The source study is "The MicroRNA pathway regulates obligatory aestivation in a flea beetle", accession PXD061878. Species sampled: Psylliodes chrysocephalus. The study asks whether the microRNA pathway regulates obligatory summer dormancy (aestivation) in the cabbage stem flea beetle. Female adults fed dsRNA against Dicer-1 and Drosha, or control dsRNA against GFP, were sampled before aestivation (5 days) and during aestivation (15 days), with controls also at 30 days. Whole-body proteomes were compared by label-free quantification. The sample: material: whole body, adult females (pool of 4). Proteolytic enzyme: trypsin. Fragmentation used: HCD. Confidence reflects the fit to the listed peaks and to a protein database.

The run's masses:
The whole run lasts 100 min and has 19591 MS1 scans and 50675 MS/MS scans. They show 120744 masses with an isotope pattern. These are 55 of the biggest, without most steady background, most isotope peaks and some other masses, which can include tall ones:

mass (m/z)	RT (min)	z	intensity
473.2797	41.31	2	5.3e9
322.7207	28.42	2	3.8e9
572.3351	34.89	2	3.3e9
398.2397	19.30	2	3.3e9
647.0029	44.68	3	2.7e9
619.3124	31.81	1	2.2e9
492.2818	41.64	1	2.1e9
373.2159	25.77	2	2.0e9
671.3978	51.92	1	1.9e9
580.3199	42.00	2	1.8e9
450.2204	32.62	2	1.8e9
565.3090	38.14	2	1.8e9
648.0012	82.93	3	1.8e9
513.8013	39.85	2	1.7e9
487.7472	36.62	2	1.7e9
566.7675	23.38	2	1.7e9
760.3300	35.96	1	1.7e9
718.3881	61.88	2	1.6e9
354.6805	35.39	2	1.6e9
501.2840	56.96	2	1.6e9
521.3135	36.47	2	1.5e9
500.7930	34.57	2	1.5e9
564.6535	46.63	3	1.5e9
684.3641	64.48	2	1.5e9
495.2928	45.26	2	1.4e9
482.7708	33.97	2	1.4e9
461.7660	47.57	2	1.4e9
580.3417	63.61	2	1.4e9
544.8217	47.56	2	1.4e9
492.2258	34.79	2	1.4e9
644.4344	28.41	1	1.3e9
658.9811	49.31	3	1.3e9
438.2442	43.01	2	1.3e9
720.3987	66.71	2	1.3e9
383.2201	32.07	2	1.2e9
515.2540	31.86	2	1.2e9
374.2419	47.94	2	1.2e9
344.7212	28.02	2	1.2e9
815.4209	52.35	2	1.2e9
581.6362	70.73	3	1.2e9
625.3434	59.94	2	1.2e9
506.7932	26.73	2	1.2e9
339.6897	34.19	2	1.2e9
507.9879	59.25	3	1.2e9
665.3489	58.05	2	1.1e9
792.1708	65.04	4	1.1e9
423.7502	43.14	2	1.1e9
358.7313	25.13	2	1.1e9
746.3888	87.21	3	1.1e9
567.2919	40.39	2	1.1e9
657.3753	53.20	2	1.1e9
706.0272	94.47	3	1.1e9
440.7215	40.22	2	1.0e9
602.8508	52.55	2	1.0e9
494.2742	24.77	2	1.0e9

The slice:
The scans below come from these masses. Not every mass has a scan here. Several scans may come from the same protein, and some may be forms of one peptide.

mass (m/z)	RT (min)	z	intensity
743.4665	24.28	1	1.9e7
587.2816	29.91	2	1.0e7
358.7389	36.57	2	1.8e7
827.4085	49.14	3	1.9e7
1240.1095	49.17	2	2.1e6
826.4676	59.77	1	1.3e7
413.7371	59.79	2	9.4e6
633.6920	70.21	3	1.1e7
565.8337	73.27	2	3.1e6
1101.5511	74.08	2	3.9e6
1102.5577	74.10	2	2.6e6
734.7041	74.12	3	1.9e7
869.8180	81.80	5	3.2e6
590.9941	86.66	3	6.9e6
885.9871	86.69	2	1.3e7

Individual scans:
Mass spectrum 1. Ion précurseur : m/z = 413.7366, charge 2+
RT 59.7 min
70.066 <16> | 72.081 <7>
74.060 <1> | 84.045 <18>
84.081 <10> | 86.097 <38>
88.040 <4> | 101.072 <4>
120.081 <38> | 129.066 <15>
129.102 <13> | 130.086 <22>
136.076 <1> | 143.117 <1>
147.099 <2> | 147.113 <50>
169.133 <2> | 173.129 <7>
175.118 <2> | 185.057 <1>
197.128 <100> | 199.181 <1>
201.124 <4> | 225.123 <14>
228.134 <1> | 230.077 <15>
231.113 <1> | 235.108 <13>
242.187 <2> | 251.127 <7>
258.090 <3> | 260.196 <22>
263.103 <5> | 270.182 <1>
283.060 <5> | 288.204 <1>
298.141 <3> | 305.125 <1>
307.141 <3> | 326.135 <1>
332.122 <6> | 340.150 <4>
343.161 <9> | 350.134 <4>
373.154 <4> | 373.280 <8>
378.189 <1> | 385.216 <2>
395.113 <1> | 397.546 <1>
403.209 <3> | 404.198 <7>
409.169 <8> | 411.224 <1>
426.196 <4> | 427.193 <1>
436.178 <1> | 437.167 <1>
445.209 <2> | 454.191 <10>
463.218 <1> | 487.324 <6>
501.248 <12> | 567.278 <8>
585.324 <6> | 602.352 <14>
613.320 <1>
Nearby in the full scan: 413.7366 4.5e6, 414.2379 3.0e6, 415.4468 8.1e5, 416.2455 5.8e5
Fragment matches: y1 +K = 147.113, y2 +L = 260.196, y3 +L = 373.280, y4 +N = 487.324, y5 +D = 602.352, b2 +[Gln->pyro-Glu]-QI = 225.123, b3 +D = 340.150, b4 +N = 454.191, b5 +L = 567.278, y1-H2O = 129.102, y1-NH3 = 130.086, y2-H2O = 242.187, y5-NH3 = 585.324, b4-H2O = 436.178, b4-NH3 = 437.167, a1 = 84.045, a2 = 197.128, a4 = 426.196, NL internal = 228.134, DN internal = 230.077, IDN internal = 343.161, immonium K-NH3 = 84.081, immonium L/I = 86.097, immonium D = 88.040, immonium Q = 101.072
What it could be:
* [Gln->pyro-Glu]-QIDNLLK [high]

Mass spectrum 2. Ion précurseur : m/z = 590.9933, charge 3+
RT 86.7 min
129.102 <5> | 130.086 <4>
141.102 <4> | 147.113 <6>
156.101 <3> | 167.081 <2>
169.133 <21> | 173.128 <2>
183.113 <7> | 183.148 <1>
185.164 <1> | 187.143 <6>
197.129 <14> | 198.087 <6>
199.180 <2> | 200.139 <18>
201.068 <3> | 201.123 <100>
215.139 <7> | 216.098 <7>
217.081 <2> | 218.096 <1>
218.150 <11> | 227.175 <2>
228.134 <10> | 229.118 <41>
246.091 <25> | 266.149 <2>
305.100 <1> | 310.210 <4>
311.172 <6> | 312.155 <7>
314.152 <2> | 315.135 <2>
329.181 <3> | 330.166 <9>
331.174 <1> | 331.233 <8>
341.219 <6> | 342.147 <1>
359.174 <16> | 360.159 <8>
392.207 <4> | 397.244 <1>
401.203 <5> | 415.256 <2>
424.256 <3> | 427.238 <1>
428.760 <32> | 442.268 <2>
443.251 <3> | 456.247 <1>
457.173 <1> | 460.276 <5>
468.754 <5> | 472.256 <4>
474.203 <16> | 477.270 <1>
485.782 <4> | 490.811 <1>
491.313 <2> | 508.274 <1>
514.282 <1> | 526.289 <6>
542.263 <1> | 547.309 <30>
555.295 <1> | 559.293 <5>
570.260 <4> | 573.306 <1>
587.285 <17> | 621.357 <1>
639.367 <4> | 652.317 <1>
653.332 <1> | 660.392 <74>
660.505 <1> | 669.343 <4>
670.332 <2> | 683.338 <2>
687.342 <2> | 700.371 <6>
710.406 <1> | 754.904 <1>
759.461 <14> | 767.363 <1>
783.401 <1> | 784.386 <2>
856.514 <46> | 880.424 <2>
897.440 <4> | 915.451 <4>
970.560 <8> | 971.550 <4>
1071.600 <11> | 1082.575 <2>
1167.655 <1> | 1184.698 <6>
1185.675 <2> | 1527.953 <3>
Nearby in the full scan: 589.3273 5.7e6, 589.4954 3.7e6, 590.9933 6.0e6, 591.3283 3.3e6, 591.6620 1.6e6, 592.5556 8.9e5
Fragment matches: y1 +K = 147.113, y2 +A = 218.150, y3 +I = 331.233, y4 +E = 460.276, y5 +S = 547.309, y6 +I = 660.392, y7 +V = 759.461, y8 +P = 856.514, y8^2 = 428.760, y9 +N = 970.560, y9^2 = 485.782, y10 +T = 1071.600, y11 +L = 1184.698, b2 +DL = 229.118, b3 +M = 360.159, b4 +N = 474.203, b5 +I = 587.285, b6 +L = 700.371, y1-H2O = 129.102, y1-NH3 = 130.086, y2-H2O = 200.139, y4-H2O = 442.268, y4-NH3 = 443.251, y9-NH3^2 = 477.270, y11-NH3 = 1167.655, b3-H2O = 342.147, b4-NH3 = 457.173, b5-NH3 = 570.260, b6-NH3 = 683.338, b7-H2O = 783.401, b7-NH3 = 784.386, a2 = 201.123, a5 = 559.293, PV-CO internal = 169.133, LT-CO internal = 187.143, PV internal = 197.129, TN-H2O internal = 198.087, IL-CO internal = 199.180, LT internal = 215.139, TN internal = 216.098, SE internal = 217.081, MN-CO internal = 218.096, IL internal = 227.175, NI internal = 228.134, MN internal = 246.091, PVI internal = 310.210, NPV internal = 311.172, ISE-H2O internal = 312.155, LTN internal = 329.181, ISE internal = 330.166, NIL internal = 341.219, LMN internal = 359.174, PVIS internal = 397.244, SEIA internal = 401.203, NPVI internal = 424.256, LMNI internal = 472.256, PVISE internal = 526.289, PVISEI internal = 639.367
What it could be:
* DLMNILTNPVISEIAK [high]

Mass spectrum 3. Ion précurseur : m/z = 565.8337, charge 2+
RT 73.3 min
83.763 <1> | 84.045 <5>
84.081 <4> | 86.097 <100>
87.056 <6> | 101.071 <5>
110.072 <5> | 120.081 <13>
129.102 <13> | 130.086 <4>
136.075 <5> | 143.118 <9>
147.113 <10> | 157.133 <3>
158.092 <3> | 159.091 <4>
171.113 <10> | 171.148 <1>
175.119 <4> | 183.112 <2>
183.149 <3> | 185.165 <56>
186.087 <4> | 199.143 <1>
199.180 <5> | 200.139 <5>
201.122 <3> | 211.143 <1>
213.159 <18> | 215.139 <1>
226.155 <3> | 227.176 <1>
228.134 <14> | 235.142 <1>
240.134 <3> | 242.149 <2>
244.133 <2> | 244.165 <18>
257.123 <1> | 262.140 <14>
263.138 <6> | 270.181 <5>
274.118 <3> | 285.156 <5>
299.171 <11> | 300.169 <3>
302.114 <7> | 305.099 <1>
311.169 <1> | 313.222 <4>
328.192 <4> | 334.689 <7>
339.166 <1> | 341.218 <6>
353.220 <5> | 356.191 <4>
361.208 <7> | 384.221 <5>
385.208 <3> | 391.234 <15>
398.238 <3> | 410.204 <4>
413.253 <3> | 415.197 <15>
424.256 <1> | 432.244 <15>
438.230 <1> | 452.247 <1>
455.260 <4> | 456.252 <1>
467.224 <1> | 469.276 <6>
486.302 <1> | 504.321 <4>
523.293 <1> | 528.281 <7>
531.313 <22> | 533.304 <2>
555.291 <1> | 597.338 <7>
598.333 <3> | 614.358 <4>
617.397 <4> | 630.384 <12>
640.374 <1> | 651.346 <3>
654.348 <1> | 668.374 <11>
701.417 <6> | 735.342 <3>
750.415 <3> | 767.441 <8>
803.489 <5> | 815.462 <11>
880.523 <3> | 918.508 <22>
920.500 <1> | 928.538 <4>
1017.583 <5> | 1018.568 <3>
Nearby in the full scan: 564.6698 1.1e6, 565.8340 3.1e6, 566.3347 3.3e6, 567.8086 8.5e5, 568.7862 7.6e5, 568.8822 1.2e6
Fragment matches: y1 +K = 147.113, y2 +P = 244.165, y3 +F = 391.234, y4 +I = 504.321, y5 +L = 617.397, y6 +W = 803.489, y7 +D = 918.508, y8 +V = 1017.583, b2 +IV = 213.159, b3 +D = 328.192, y1-H2O = 129.102, y1-NH3 = 130.086, y2-H2O = 226.155, a2 = 185.165, LI-CO internal = 199.180, LI internal = 227.176, DW-CO internal = 274.118, WL internal = 300.169, DW internal = 302.114, WLI internal = 413.253, DWL internal = 415.197, DWLI internal = 528.281, immonium K-NH3 = 84.081, immonium L/I = 86.097, immonium F = 120.081, immonium W = 159.091
What it could be:
* IVDWLIFPK [high]

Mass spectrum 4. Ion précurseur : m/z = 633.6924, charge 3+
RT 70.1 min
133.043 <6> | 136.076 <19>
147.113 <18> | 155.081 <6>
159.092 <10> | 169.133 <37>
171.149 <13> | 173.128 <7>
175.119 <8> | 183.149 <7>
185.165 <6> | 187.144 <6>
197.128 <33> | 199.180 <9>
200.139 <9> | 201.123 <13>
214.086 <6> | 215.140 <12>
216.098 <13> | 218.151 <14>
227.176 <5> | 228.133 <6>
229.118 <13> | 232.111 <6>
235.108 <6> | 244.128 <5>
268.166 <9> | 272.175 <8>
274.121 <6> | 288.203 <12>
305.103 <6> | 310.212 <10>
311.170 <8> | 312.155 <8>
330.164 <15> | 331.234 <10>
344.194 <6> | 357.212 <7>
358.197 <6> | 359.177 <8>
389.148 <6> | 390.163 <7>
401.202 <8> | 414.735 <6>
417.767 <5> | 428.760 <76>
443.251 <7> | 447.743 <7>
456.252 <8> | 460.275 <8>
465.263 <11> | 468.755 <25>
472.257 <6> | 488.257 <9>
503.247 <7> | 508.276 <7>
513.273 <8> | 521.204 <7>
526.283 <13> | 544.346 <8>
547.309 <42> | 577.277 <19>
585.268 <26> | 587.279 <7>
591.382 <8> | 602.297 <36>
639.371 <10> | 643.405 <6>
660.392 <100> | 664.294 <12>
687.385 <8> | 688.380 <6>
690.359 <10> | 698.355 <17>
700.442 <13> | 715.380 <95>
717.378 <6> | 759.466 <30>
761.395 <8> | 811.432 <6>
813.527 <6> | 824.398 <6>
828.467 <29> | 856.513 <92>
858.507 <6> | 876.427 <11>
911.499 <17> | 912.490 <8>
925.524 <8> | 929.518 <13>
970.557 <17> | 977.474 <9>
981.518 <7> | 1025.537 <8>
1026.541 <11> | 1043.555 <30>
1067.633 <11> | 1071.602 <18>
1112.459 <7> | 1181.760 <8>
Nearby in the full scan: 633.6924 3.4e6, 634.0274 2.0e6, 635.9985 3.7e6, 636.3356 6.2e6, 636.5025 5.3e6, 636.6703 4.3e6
Against scan 2, the neutral mass is about 128.10 Da heavier. Recurring here: that scan's y4, y5, y6, y7, y8, y8^2, y9 and y10. Moved by the same mass: scan 2's b2 to 357.212 (b3 here), b3 to 488.257 (b4 here), b4 to 602.297 (b5 here), b5 to 715.380 (b6 here), b6 to 828.467 (b7 here).
Fragment matches: y1 +K = 147.113, y2 +A = 218.151, y3 +I = 331.234, y4 +E = 460.275, y5 +S = 547.309, y6 +I = 660.392, y7 +V = 759.466, y8 +P = 856.513, y8^2 = 428.760, y9 +N = 970.557, y10 +T = 1071.602, b2 +KD = 244.128, b3 +L = 357.212, b4 +M = 488.257, b5 +N = 602.297, b6 +I = 715.380, b6^2 = 358.197, b7 +L = 828.467, b7^2 = 414.735, b8 +T = 929.518, b8^2 = 465.263, b9 +N = 1043.555, y2-H2O = 200.139, y2-NH3 = 201.123, y4-NH3 = 443.251, b5-NH3 = 585.268, b6-NH3 = 698.355, b7-NH3 = 811.432, b8-H2O = 911.499, b8-NH3 = 912.490, b8-H2O^2 = 456.252, b9-H2O = 1025.537, b9-NH3 = 1026.541, b9-H2O^2 = 513.273, a6 = 687.385, PV-CO internal = 169.133, LT-CO internal = 187.144, PV internal = 197.128, IL-CO internal = 199.180, LT internal = 215.140, TN internal = 216.098, IL internal = 227.176, NI internal = 228.133, DL internal = 229.118, PVI internal = 310.212, NPV internal = 311.170, ISE-H2O internal = 312.155, ISE internal = 330.164, LMN internal = 359.177, SEIA internal = 401.202, LMNI internal = 472.257, PVISE internal = 526.283, PVISEI internal = 639.371
What it could be:
* KDLMNILTNPVISEIAK [high]

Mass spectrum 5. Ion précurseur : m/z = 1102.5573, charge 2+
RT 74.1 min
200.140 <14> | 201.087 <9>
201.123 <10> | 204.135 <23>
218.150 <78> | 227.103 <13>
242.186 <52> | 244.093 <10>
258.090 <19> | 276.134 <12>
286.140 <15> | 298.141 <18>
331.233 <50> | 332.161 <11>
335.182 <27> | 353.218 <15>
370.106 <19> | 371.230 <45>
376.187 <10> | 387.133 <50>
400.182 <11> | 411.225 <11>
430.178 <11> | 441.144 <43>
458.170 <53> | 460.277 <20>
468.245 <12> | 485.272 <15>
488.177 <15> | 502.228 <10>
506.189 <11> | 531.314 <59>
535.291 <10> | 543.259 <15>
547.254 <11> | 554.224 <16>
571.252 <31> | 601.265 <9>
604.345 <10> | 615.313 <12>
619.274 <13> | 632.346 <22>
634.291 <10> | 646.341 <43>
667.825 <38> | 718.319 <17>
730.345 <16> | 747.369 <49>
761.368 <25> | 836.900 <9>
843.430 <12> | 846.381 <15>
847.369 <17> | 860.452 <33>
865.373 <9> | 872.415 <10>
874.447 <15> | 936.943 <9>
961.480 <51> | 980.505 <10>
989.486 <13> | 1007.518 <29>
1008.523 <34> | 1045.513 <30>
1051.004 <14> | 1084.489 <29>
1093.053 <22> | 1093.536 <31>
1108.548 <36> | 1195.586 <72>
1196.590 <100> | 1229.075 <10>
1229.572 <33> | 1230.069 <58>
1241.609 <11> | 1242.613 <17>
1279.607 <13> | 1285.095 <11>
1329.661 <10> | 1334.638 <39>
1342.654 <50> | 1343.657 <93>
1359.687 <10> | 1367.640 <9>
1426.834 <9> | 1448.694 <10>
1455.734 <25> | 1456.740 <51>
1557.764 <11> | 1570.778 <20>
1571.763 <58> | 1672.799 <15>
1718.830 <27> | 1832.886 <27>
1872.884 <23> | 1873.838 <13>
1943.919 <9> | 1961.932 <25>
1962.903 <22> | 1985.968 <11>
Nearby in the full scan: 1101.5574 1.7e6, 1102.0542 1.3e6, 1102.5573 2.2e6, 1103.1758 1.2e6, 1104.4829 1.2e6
Fragment matches: y2 +AK = 218.150, y3 +I = 331.233, y4 +E = 460.277, y5 +A = 531.314, y6 +D = 646.341, y7 +D = 761.368, y8 +L = 874.447, y9 +S = 961.480, y10 +F = 1108.548, y11 +S = 1195.586, y12 +F = 1342.654, y13 +L = 1455.734, y14 +D = 1570.778, b2 +LK = 242.186, b3 +E = 371.230, b4 +N = 485.272, b5 +F = 632.346, b6 +D = 747.369, b7 +L = 860.452, b8 +F = 1007.518, b10 +SF = 1241.609, y2-H2O = 200.140, y2-NH3 = 201.123, b3-H2O = 353.218, b4-NH3 = 468.245, b5-NH3 = 615.313, b6-NH3 = 730.345, b7-NH3 = 843.430, a5 = 604.345, FDL internal = 376.187, ENFD internal = 506.189, b8 13C = 1008.523, y11 13C = 1196.590, b10 13C = 1242.613, y12 13C = 1343.657, y13 13C = 1456.740
What it could be:
* LKENFDLFSFSLDDAEIAK selected as M+2 [high]

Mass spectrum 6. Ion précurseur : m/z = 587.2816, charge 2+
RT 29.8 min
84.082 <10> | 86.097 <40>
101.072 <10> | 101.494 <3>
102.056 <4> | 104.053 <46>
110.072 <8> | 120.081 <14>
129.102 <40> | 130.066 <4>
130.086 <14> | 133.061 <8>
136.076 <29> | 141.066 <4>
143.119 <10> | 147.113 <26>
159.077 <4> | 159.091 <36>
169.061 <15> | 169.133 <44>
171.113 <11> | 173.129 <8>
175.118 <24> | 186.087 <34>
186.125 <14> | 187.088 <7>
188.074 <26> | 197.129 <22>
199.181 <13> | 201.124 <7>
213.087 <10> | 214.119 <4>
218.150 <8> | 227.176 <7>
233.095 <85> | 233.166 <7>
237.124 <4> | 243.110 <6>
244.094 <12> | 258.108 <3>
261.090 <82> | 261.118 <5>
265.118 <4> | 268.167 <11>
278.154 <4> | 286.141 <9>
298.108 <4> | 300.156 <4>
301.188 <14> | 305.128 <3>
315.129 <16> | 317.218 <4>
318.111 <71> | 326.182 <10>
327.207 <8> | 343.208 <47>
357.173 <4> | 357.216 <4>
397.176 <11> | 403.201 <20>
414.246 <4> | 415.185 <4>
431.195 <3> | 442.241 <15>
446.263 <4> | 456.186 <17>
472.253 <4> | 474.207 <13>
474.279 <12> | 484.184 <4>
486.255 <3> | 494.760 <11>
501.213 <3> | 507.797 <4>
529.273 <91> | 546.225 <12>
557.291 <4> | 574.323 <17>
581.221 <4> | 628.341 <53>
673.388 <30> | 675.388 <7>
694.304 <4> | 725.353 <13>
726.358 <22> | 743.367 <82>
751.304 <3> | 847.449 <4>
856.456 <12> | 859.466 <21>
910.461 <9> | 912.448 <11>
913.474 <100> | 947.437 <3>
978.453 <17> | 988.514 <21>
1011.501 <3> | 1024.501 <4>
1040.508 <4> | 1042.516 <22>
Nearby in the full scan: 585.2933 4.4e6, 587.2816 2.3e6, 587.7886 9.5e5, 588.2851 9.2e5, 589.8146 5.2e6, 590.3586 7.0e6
Fragment matches: y1 +R = 175.118, y3 +PA = 343.208, y4 +E = 472.253, y5 +G = 529.273, y6 +V = 628.341, y7 +D = 743.367, y8 +L = 856.456, y9 +G = 913.474, y10 +E = 1042.516, b2 +ME = 261.090, b3 +G = 318.111, b4 +L = 431.195, b5 +D = 546.225, y3-NH3 = 326.182, y7-H2O = 725.353, y10-H2O = 1024.501, a2 = 233.095, a4 = 403.201, GL-CO internal = 143.119, GL internal = 171.113, GLD internal = 286.141, EGL internal = 300.156, EGLD internal = 415.185, immonium L/I = 86.097, immonium E = 102.056, immonium M = 104.053
What it could be:
* MEGLDVGEPAR [high]
Probable second peptide in the scan: ANEWVQEVAK/2 at m/z 587.30, with y1 = 147.113, b2 = 186.087, y2 = 218.150, b3 = 315.129, y3 = 317.218, y4 = 446.263, y5 = 574.323, y6 = 673.388, y7 = 859.466, y8 = 988.514

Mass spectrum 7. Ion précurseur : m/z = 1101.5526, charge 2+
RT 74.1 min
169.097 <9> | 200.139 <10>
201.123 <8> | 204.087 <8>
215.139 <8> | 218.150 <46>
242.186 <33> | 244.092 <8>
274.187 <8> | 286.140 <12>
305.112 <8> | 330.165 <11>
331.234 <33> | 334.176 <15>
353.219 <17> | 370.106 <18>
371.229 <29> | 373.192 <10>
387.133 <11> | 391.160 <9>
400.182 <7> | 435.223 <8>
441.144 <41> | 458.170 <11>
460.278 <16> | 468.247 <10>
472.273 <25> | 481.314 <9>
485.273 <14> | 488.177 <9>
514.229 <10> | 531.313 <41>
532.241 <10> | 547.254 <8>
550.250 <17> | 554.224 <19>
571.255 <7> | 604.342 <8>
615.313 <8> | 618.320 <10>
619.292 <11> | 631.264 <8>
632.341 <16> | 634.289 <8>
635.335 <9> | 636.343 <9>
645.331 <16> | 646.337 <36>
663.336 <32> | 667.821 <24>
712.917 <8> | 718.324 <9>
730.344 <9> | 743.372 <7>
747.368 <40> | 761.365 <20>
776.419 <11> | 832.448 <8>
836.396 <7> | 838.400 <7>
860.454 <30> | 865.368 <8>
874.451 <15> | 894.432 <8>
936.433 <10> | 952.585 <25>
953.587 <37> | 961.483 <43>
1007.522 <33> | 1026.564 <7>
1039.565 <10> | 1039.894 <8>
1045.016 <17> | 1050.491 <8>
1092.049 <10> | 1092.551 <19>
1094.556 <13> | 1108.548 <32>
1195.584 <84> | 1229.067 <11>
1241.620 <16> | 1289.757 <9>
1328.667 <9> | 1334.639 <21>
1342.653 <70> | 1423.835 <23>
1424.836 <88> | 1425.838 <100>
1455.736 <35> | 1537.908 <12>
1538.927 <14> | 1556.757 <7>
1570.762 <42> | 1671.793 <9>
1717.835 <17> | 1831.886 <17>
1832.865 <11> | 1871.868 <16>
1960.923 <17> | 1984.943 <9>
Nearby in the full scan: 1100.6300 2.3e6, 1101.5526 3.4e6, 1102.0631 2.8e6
Fragment matches: y2 +AK = 218.150, y3 +I = 331.234, y4 +E = 460.278, y5 +A = 531.313, y6 +D = 646.337, y7 +D = 761.365, y8 +L = 874.451, y9 +S = 961.483, y10 +F = 1108.548, y11 +S = 1195.584, y12 +F = 1342.653, y13 +L = 1455.736, y14 +D = 1570.762, y15 +F = 1717.835, y16 +N = 1831.886, y17 +E = 1960.923, y18^2 +K = 1045.016, b2 +LK = 242.186, b3 +E = 371.229, b4 +N = 485.273, b5 +F = 632.341, b6 +D = 747.368, b7 +L = 860.454, b8 +F = 1007.522, b9 +S = 1094.556, b10 +F = 1241.620, b11 +S = 1328.667, b13 +LD = 1556.757, b14 +D = 1671.793, b14^2 = 836.396, b16 +AE = 1871.868, b16^2 = 936.433, b17 +I = 1984.943, y2-H2O = 200.139, y2-NH3 = 201.123, b3-H2O = 353.219, b4-NH3 = 468.247, b5-NH3 = 615.313, b6-NH3 = 730.344, a5 = 604.342, p-H2O^2 = 1092.551, EN internal = 244.092, ENF internal = 391.160
What it could be:
* LKENFDLFSFSLDDAEIAK [high]
Probable second peptide in the scan: GYLTDIIPFQVPGVVKPVEK/2 at m/z 1100.13, with b3 = 334.176, b4 = 435.223, b5 = 550.250, b6 = 663.336, b7 = 776.419, y9 = 952.585, y13 = 1423.835

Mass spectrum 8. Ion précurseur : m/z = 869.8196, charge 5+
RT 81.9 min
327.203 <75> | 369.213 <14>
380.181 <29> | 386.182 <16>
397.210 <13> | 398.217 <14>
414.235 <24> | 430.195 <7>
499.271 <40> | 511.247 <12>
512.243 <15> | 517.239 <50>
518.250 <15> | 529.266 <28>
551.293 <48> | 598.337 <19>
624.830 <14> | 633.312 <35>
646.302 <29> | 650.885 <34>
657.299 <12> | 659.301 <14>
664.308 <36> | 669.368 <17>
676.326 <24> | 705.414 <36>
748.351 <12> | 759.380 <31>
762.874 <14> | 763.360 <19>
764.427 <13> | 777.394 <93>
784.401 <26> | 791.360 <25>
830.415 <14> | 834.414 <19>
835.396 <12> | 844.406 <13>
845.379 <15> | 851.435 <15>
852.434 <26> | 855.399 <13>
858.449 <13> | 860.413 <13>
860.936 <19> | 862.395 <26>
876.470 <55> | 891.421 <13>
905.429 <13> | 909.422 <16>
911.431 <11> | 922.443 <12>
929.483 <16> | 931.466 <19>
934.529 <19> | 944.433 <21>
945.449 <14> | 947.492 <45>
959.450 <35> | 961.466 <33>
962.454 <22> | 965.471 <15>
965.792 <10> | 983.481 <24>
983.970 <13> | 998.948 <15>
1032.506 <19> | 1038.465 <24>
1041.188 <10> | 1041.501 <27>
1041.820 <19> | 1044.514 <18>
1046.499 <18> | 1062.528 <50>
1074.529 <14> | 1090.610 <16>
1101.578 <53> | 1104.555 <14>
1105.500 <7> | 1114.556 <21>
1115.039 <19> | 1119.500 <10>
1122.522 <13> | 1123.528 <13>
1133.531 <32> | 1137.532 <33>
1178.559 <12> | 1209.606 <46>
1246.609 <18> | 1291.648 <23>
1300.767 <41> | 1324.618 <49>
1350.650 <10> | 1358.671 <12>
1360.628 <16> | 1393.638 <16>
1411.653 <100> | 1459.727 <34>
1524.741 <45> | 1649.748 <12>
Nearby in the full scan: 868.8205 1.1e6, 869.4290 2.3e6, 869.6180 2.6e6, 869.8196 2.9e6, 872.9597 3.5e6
Fragment matches: y5 = 633.312, y7 +FE = 909.422, y8 +E = 1038.465, y9 +V = 1137.532, y11 +NV = 1350.650, y14^2 +ETE = 855.399, y17^2 +GMV = 998.948, y21^3 = 835.396, b9 = 959.450, b10 +Y = 1122.522, y4-H2O = 518.250, y7-H2O = 891.421, y18-H2O^2 = 1046.499, b6-NH3 = 657.299, b10-NH3 = 1105.500, b10 13C = 1123.528
What it could be:
* MSLDNLGLDYVDLYLIHC[Carbamidomethyl]PIGMVETENVVEFEPHDHK selected as M+3 [fairly high]

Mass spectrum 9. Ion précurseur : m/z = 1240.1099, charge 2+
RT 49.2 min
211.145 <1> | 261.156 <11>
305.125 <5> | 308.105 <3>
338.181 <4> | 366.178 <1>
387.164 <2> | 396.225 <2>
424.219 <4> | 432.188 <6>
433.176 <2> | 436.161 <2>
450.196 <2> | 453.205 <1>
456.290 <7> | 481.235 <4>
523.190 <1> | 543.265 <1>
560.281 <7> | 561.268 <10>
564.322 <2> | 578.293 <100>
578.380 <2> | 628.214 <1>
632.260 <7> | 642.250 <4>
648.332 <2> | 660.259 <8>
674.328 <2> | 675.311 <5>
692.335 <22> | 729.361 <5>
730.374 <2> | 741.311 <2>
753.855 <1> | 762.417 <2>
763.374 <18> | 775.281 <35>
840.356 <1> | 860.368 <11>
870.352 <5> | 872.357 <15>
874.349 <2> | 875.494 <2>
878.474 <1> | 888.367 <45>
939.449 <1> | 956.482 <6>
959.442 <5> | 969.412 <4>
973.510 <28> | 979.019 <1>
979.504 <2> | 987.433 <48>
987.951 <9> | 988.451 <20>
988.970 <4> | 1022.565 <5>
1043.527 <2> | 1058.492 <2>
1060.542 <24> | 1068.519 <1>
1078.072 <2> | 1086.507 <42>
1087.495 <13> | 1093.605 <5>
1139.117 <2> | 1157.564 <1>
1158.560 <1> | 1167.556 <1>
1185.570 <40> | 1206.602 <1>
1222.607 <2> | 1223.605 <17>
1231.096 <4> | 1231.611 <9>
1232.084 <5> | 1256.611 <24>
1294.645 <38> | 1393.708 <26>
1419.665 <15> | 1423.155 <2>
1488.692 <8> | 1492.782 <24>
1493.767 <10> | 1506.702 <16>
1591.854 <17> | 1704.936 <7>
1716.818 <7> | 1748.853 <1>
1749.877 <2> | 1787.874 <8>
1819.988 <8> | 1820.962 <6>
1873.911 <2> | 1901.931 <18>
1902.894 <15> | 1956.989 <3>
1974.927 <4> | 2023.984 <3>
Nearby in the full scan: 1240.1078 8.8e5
Fragment matches: y2 +NK = 261.156, y3 +Y = 424.219, y4 +G = 481.235, y5 +P = 578.293, y6 +N = 692.335, y7 +A = 763.374, y9 +PI = 973.510, y10 +S = 1060.542, y11 +Y = 1223.605, y12 +A = 1294.645, y13 +V = 1393.708, y14 +V = 1492.782, y15 +V = 1591.854, y16 +I = 1704.936, y18^2 +HD = 979.019, b2 +FC[Carbamidomethyl] = 308.105, b3 +Q = 436.161, b4 +S = 523.190, b5 +H = 660.259, b6 +D = 775.281, b7 +I = 888.367, b8 +V = 987.433, b9 +V = 1086.507, b10 +V = 1185.570, b11 +A = 1256.611, b12 +Y = 1419.665, b13 +S = 1506.702, b13^2 = 753.855, b16 +PIA = 1787.874, b17 +N = 1901.931, y5-NH3 = 561.268, y6-NH3 = 675.311, y9-NH3 = 956.482, y10-NH3 = 1043.527, y21-H2O^2 = 1157.564, b5-H2O = 642.250, b7-H2O = 870.352, b8-H2O = 969.412, b10-H2O = 1167.556, b13-H2O = 1488.692, a5 = 632.260, a7 = 860.368, a8 = 959.442, p-H2O^2 = 1231.096, PI internal = 211.145, HDI internal = 366.178, PIAN internal = 396.225, NPGY internal = 432.188
What it could be:
* FC[Carbamidomethyl]QSHDIVVVAYSPIANPGYNK [high]

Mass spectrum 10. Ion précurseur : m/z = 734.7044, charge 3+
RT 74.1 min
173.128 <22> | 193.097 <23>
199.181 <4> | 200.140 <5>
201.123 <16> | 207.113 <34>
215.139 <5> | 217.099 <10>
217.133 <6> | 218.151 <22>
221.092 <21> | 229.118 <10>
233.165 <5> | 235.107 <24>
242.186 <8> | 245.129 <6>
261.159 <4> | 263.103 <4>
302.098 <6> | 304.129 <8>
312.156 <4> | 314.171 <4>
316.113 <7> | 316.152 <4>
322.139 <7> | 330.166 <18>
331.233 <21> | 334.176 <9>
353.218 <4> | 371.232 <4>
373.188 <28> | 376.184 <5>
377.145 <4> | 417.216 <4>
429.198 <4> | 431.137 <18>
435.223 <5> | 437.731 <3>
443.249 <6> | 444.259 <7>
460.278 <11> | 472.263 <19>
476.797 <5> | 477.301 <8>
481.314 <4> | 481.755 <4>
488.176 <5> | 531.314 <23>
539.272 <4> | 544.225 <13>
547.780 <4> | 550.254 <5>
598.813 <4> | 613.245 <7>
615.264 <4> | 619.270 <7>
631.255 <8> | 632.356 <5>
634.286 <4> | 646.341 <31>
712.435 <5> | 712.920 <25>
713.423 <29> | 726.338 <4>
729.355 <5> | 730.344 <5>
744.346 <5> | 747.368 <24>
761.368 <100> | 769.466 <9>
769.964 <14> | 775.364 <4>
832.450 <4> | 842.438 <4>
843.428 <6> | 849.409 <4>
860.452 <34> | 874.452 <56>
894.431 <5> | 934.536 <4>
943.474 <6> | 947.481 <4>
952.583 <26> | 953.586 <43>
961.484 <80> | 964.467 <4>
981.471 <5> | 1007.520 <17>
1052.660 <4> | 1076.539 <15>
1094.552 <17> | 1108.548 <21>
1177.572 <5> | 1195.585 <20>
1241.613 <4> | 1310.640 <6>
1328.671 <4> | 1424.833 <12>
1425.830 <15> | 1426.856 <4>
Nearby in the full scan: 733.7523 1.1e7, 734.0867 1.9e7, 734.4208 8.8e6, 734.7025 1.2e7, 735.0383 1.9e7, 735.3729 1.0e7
Same neutral mass as scan 7, at another charge and at about the same time. Recurring here: that scan's y4, y5, y6, y7, y8, y9, y10 and y11.
Fragment matches: y2 +AK = 218.151, y3 +I = 331.233, y4 +E = 460.278, y5 +A = 531.314, y6 +D = 646.341, y7 +D = 761.368, y8 +L = 874.452, y8^2 = 437.731, y9 +S = 961.484, y10 +F = 1108.548, y11 +S = 1195.585, b2 +LK = 242.186, b3 +E = 371.232, b6 +NFD = 747.368, b7 +L = 860.452, b8 +F = 1007.520, b9 +S = 1094.552, b9^2 = 547.780, b10 +F = 1241.613, y2-H2O = 200.140, y2-NH3 = 201.123, y4-NH3 = 443.249, y7-NH3 = 744.346, y9-H2O = 943.474, y11-H2O = 1177.572, b3-H2O = 353.218, b6-H2O = 729.355, b6-NH3 = 730.344, b7-H2O = 842.438, b7-NH3 = 843.428, b9-H2O = 1076.539, b9-NH3^2 = 539.272, b11-H2O = 1310.640, FS-CO internal = 207.113, FS-H2O internal = 217.099, DL internal = 229.118, LF-CO internal = 233.165, FS internal = 235.107, LF internal = 261.159, FD internal = 263.103, DDA internal = 302.098, SFS-H2O internal = 304.129, AEI internal = 314.171, DAE internal = 316.113, SLD internal = 316.152, SFS internal = 322.139, FDL internal = 376.184, NFD internal = 377.145, DAEI internal = 429.198
What it could be:
* LKENFDLFSFSLDDAEIAK [high]
Probable second peptide in the scan: GYLTDIIPFQVPGVVKPVEK/3 at m/z 733.75, with b2 = 221.092, b3 = 334.176, b4 = 435.223, b5 = 550.254, y9 = 952.583

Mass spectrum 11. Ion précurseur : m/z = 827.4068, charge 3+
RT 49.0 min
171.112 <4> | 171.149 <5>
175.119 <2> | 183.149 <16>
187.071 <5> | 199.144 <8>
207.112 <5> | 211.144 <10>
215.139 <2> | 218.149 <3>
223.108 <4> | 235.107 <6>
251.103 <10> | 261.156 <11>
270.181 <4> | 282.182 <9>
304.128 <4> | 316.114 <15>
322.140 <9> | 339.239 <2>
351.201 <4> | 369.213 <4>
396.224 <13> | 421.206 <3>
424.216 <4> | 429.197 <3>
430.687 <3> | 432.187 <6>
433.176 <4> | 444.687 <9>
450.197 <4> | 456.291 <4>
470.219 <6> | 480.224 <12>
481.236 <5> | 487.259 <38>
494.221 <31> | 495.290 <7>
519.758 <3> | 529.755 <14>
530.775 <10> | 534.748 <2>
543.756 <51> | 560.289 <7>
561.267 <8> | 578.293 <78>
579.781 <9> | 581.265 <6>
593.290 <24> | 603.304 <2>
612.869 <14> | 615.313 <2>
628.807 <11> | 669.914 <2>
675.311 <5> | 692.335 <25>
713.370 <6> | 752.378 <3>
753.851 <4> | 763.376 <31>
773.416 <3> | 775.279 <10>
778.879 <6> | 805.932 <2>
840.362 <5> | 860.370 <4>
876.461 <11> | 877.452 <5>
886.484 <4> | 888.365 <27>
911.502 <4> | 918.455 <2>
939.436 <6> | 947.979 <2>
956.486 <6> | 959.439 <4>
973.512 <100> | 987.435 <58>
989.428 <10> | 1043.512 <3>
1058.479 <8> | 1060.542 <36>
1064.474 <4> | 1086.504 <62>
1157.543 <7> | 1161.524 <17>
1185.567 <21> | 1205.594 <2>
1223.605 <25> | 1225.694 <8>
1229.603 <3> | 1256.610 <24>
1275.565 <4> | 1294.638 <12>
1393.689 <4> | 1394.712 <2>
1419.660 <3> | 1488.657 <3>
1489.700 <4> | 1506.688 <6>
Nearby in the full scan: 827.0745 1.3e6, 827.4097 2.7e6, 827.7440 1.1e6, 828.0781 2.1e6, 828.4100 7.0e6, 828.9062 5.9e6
Fragment matches: y2 +NK = 261.156, y3 +Y = 424.216, y4 +G = 481.236, y5 +P = 578.293, y6 +N = 692.335, y7 +A = 763.376, y8 +I = 876.461, y9 +P = 973.512, y9^2 = 487.259, y10 +S = 1060.542, y10^2 = 530.775, y11 +Y = 1223.605, y12 +A = 1294.638, b6 = 775.279, b7 +I = 888.365, b7^2 = 444.687, b8 +V = 987.435, b8^2 = 494.221, b9 +V = 1086.504, b9^2 = 543.756, b10 +V = 1185.567, b10^2 = 593.290, b11 +A = 1256.610, b11^2 = 628.807, b12 +Y = 1419.660, b13 +S = 1506.688, b13^2 = 753.851, y5-NH3 = 561.267, y6-NH3 = 675.311, y9-NH3 = 956.486, y10-NH3 = 1043.512, y11-H2O = 1205.594, y11-H2O^2 = 603.304, b9-H2O^2 = 534.748, a7 = 860.370, a8 = 959.439, VA internal = 171.112, VV-CO internal = 171.149, PI-CO internal = 183.149, VV internal = 199.144, AY-CO internal = 207.112, PI internal = 211.144, YS-CO internal = 223.108, AY internal = 235.107, YS internal = 251.103, VVA internal = 270.181, PIA internal = 282.182, AYS-H2O internal = 304.128, AYS internal = 322.140, SPIA internal = 369.213, PIAN internal = 396.224, VAYS internal = 421.206, NPGY internal = 432.187
What it could be:
* FC[Carbamidomethyl]QSHDIVVVAYSPIANPGYNK selected as M+1 [high]

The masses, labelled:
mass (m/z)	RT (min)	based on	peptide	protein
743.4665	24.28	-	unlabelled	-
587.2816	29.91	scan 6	MEGLDVGEPAR	NADP-dependent oxidoreductase domain-containing protein (A0A9P0CIH6)
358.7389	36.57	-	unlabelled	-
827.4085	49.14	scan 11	FC[Carbamidomethyl]QSHDIVVVAYSPIANPGYNK selected as M+1	NADP-dependent oxidoreductase domain-containing protein (A0A9P0CIH6)
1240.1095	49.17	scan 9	FC[Carbamidomethyl]QSHDIVVVAYSPIANPGYNK	NADP-dependent oxidoreductase domain-containing protein (A0A9P0CIH6)
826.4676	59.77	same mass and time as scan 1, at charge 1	[Gln->pyro-Glu]-QIDNLLK	NADP-dependent oxidoreductase domain-containing protein (A0A9P0CIH6)
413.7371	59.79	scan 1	[Gln->pyro-Glu]-QIDNLLK	NADP-dependent oxidoreductase domain-containing protein (A0A9P0CIH6)
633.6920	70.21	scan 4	KDLMNILTNPVISEIAK	NADP-dependent oxidoreductase domain-containing protein (A0A9P0CIH6)
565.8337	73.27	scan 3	IVDWLIFPK	NADP-dependent oxidoreductase domain-containing protein (A0A9P0CIH6)
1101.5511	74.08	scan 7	LKENFDLFSFSLDDAEIAK	NADP-dependent oxidoreductase domain-containing protein (A0A9P0CIH6)
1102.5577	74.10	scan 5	LKENFDLFSFSLDDAEIAK selected as M+2	NADP-dependent oxidoreductase domain-containing protein (A0A9P0CIH6)
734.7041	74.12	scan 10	LKENFDLFSFSLDDAEIAK	NADP-dependent oxidoreductase domain-containing protein (A0A9P0CIH6)
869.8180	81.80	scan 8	MSLDNLGLDYVDLYLIHC[Carbamidomethyl]PIGMVETENVVEFEPHDHK selected as M+3	NADP-dependent oxidoreductase domain-containing protein (A0A9P0CIH6)
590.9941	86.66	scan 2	DLMNILTNPVISEIAK	NADP-dependent oxidoreductase domain-containing protein (A0A9P0CIH6)
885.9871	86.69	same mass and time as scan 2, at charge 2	DLMNILTNPVISEIAK	NADP-dependent oxidoreductase domain-containing protein (A0A9P0CIH6)

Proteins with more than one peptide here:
- Scans 1, 2, 3, 4, 5, 6, 7, 8, 9, 10 and 11: 8 peptides of NADP-dependent oxidoreductase domain-containing protein (PSYICH_LOCUS2771, A0A9P0CIH6). These scans cover residues 1-37, 64-70, 95-116, 127-143 and 174-212 of its 223 residues.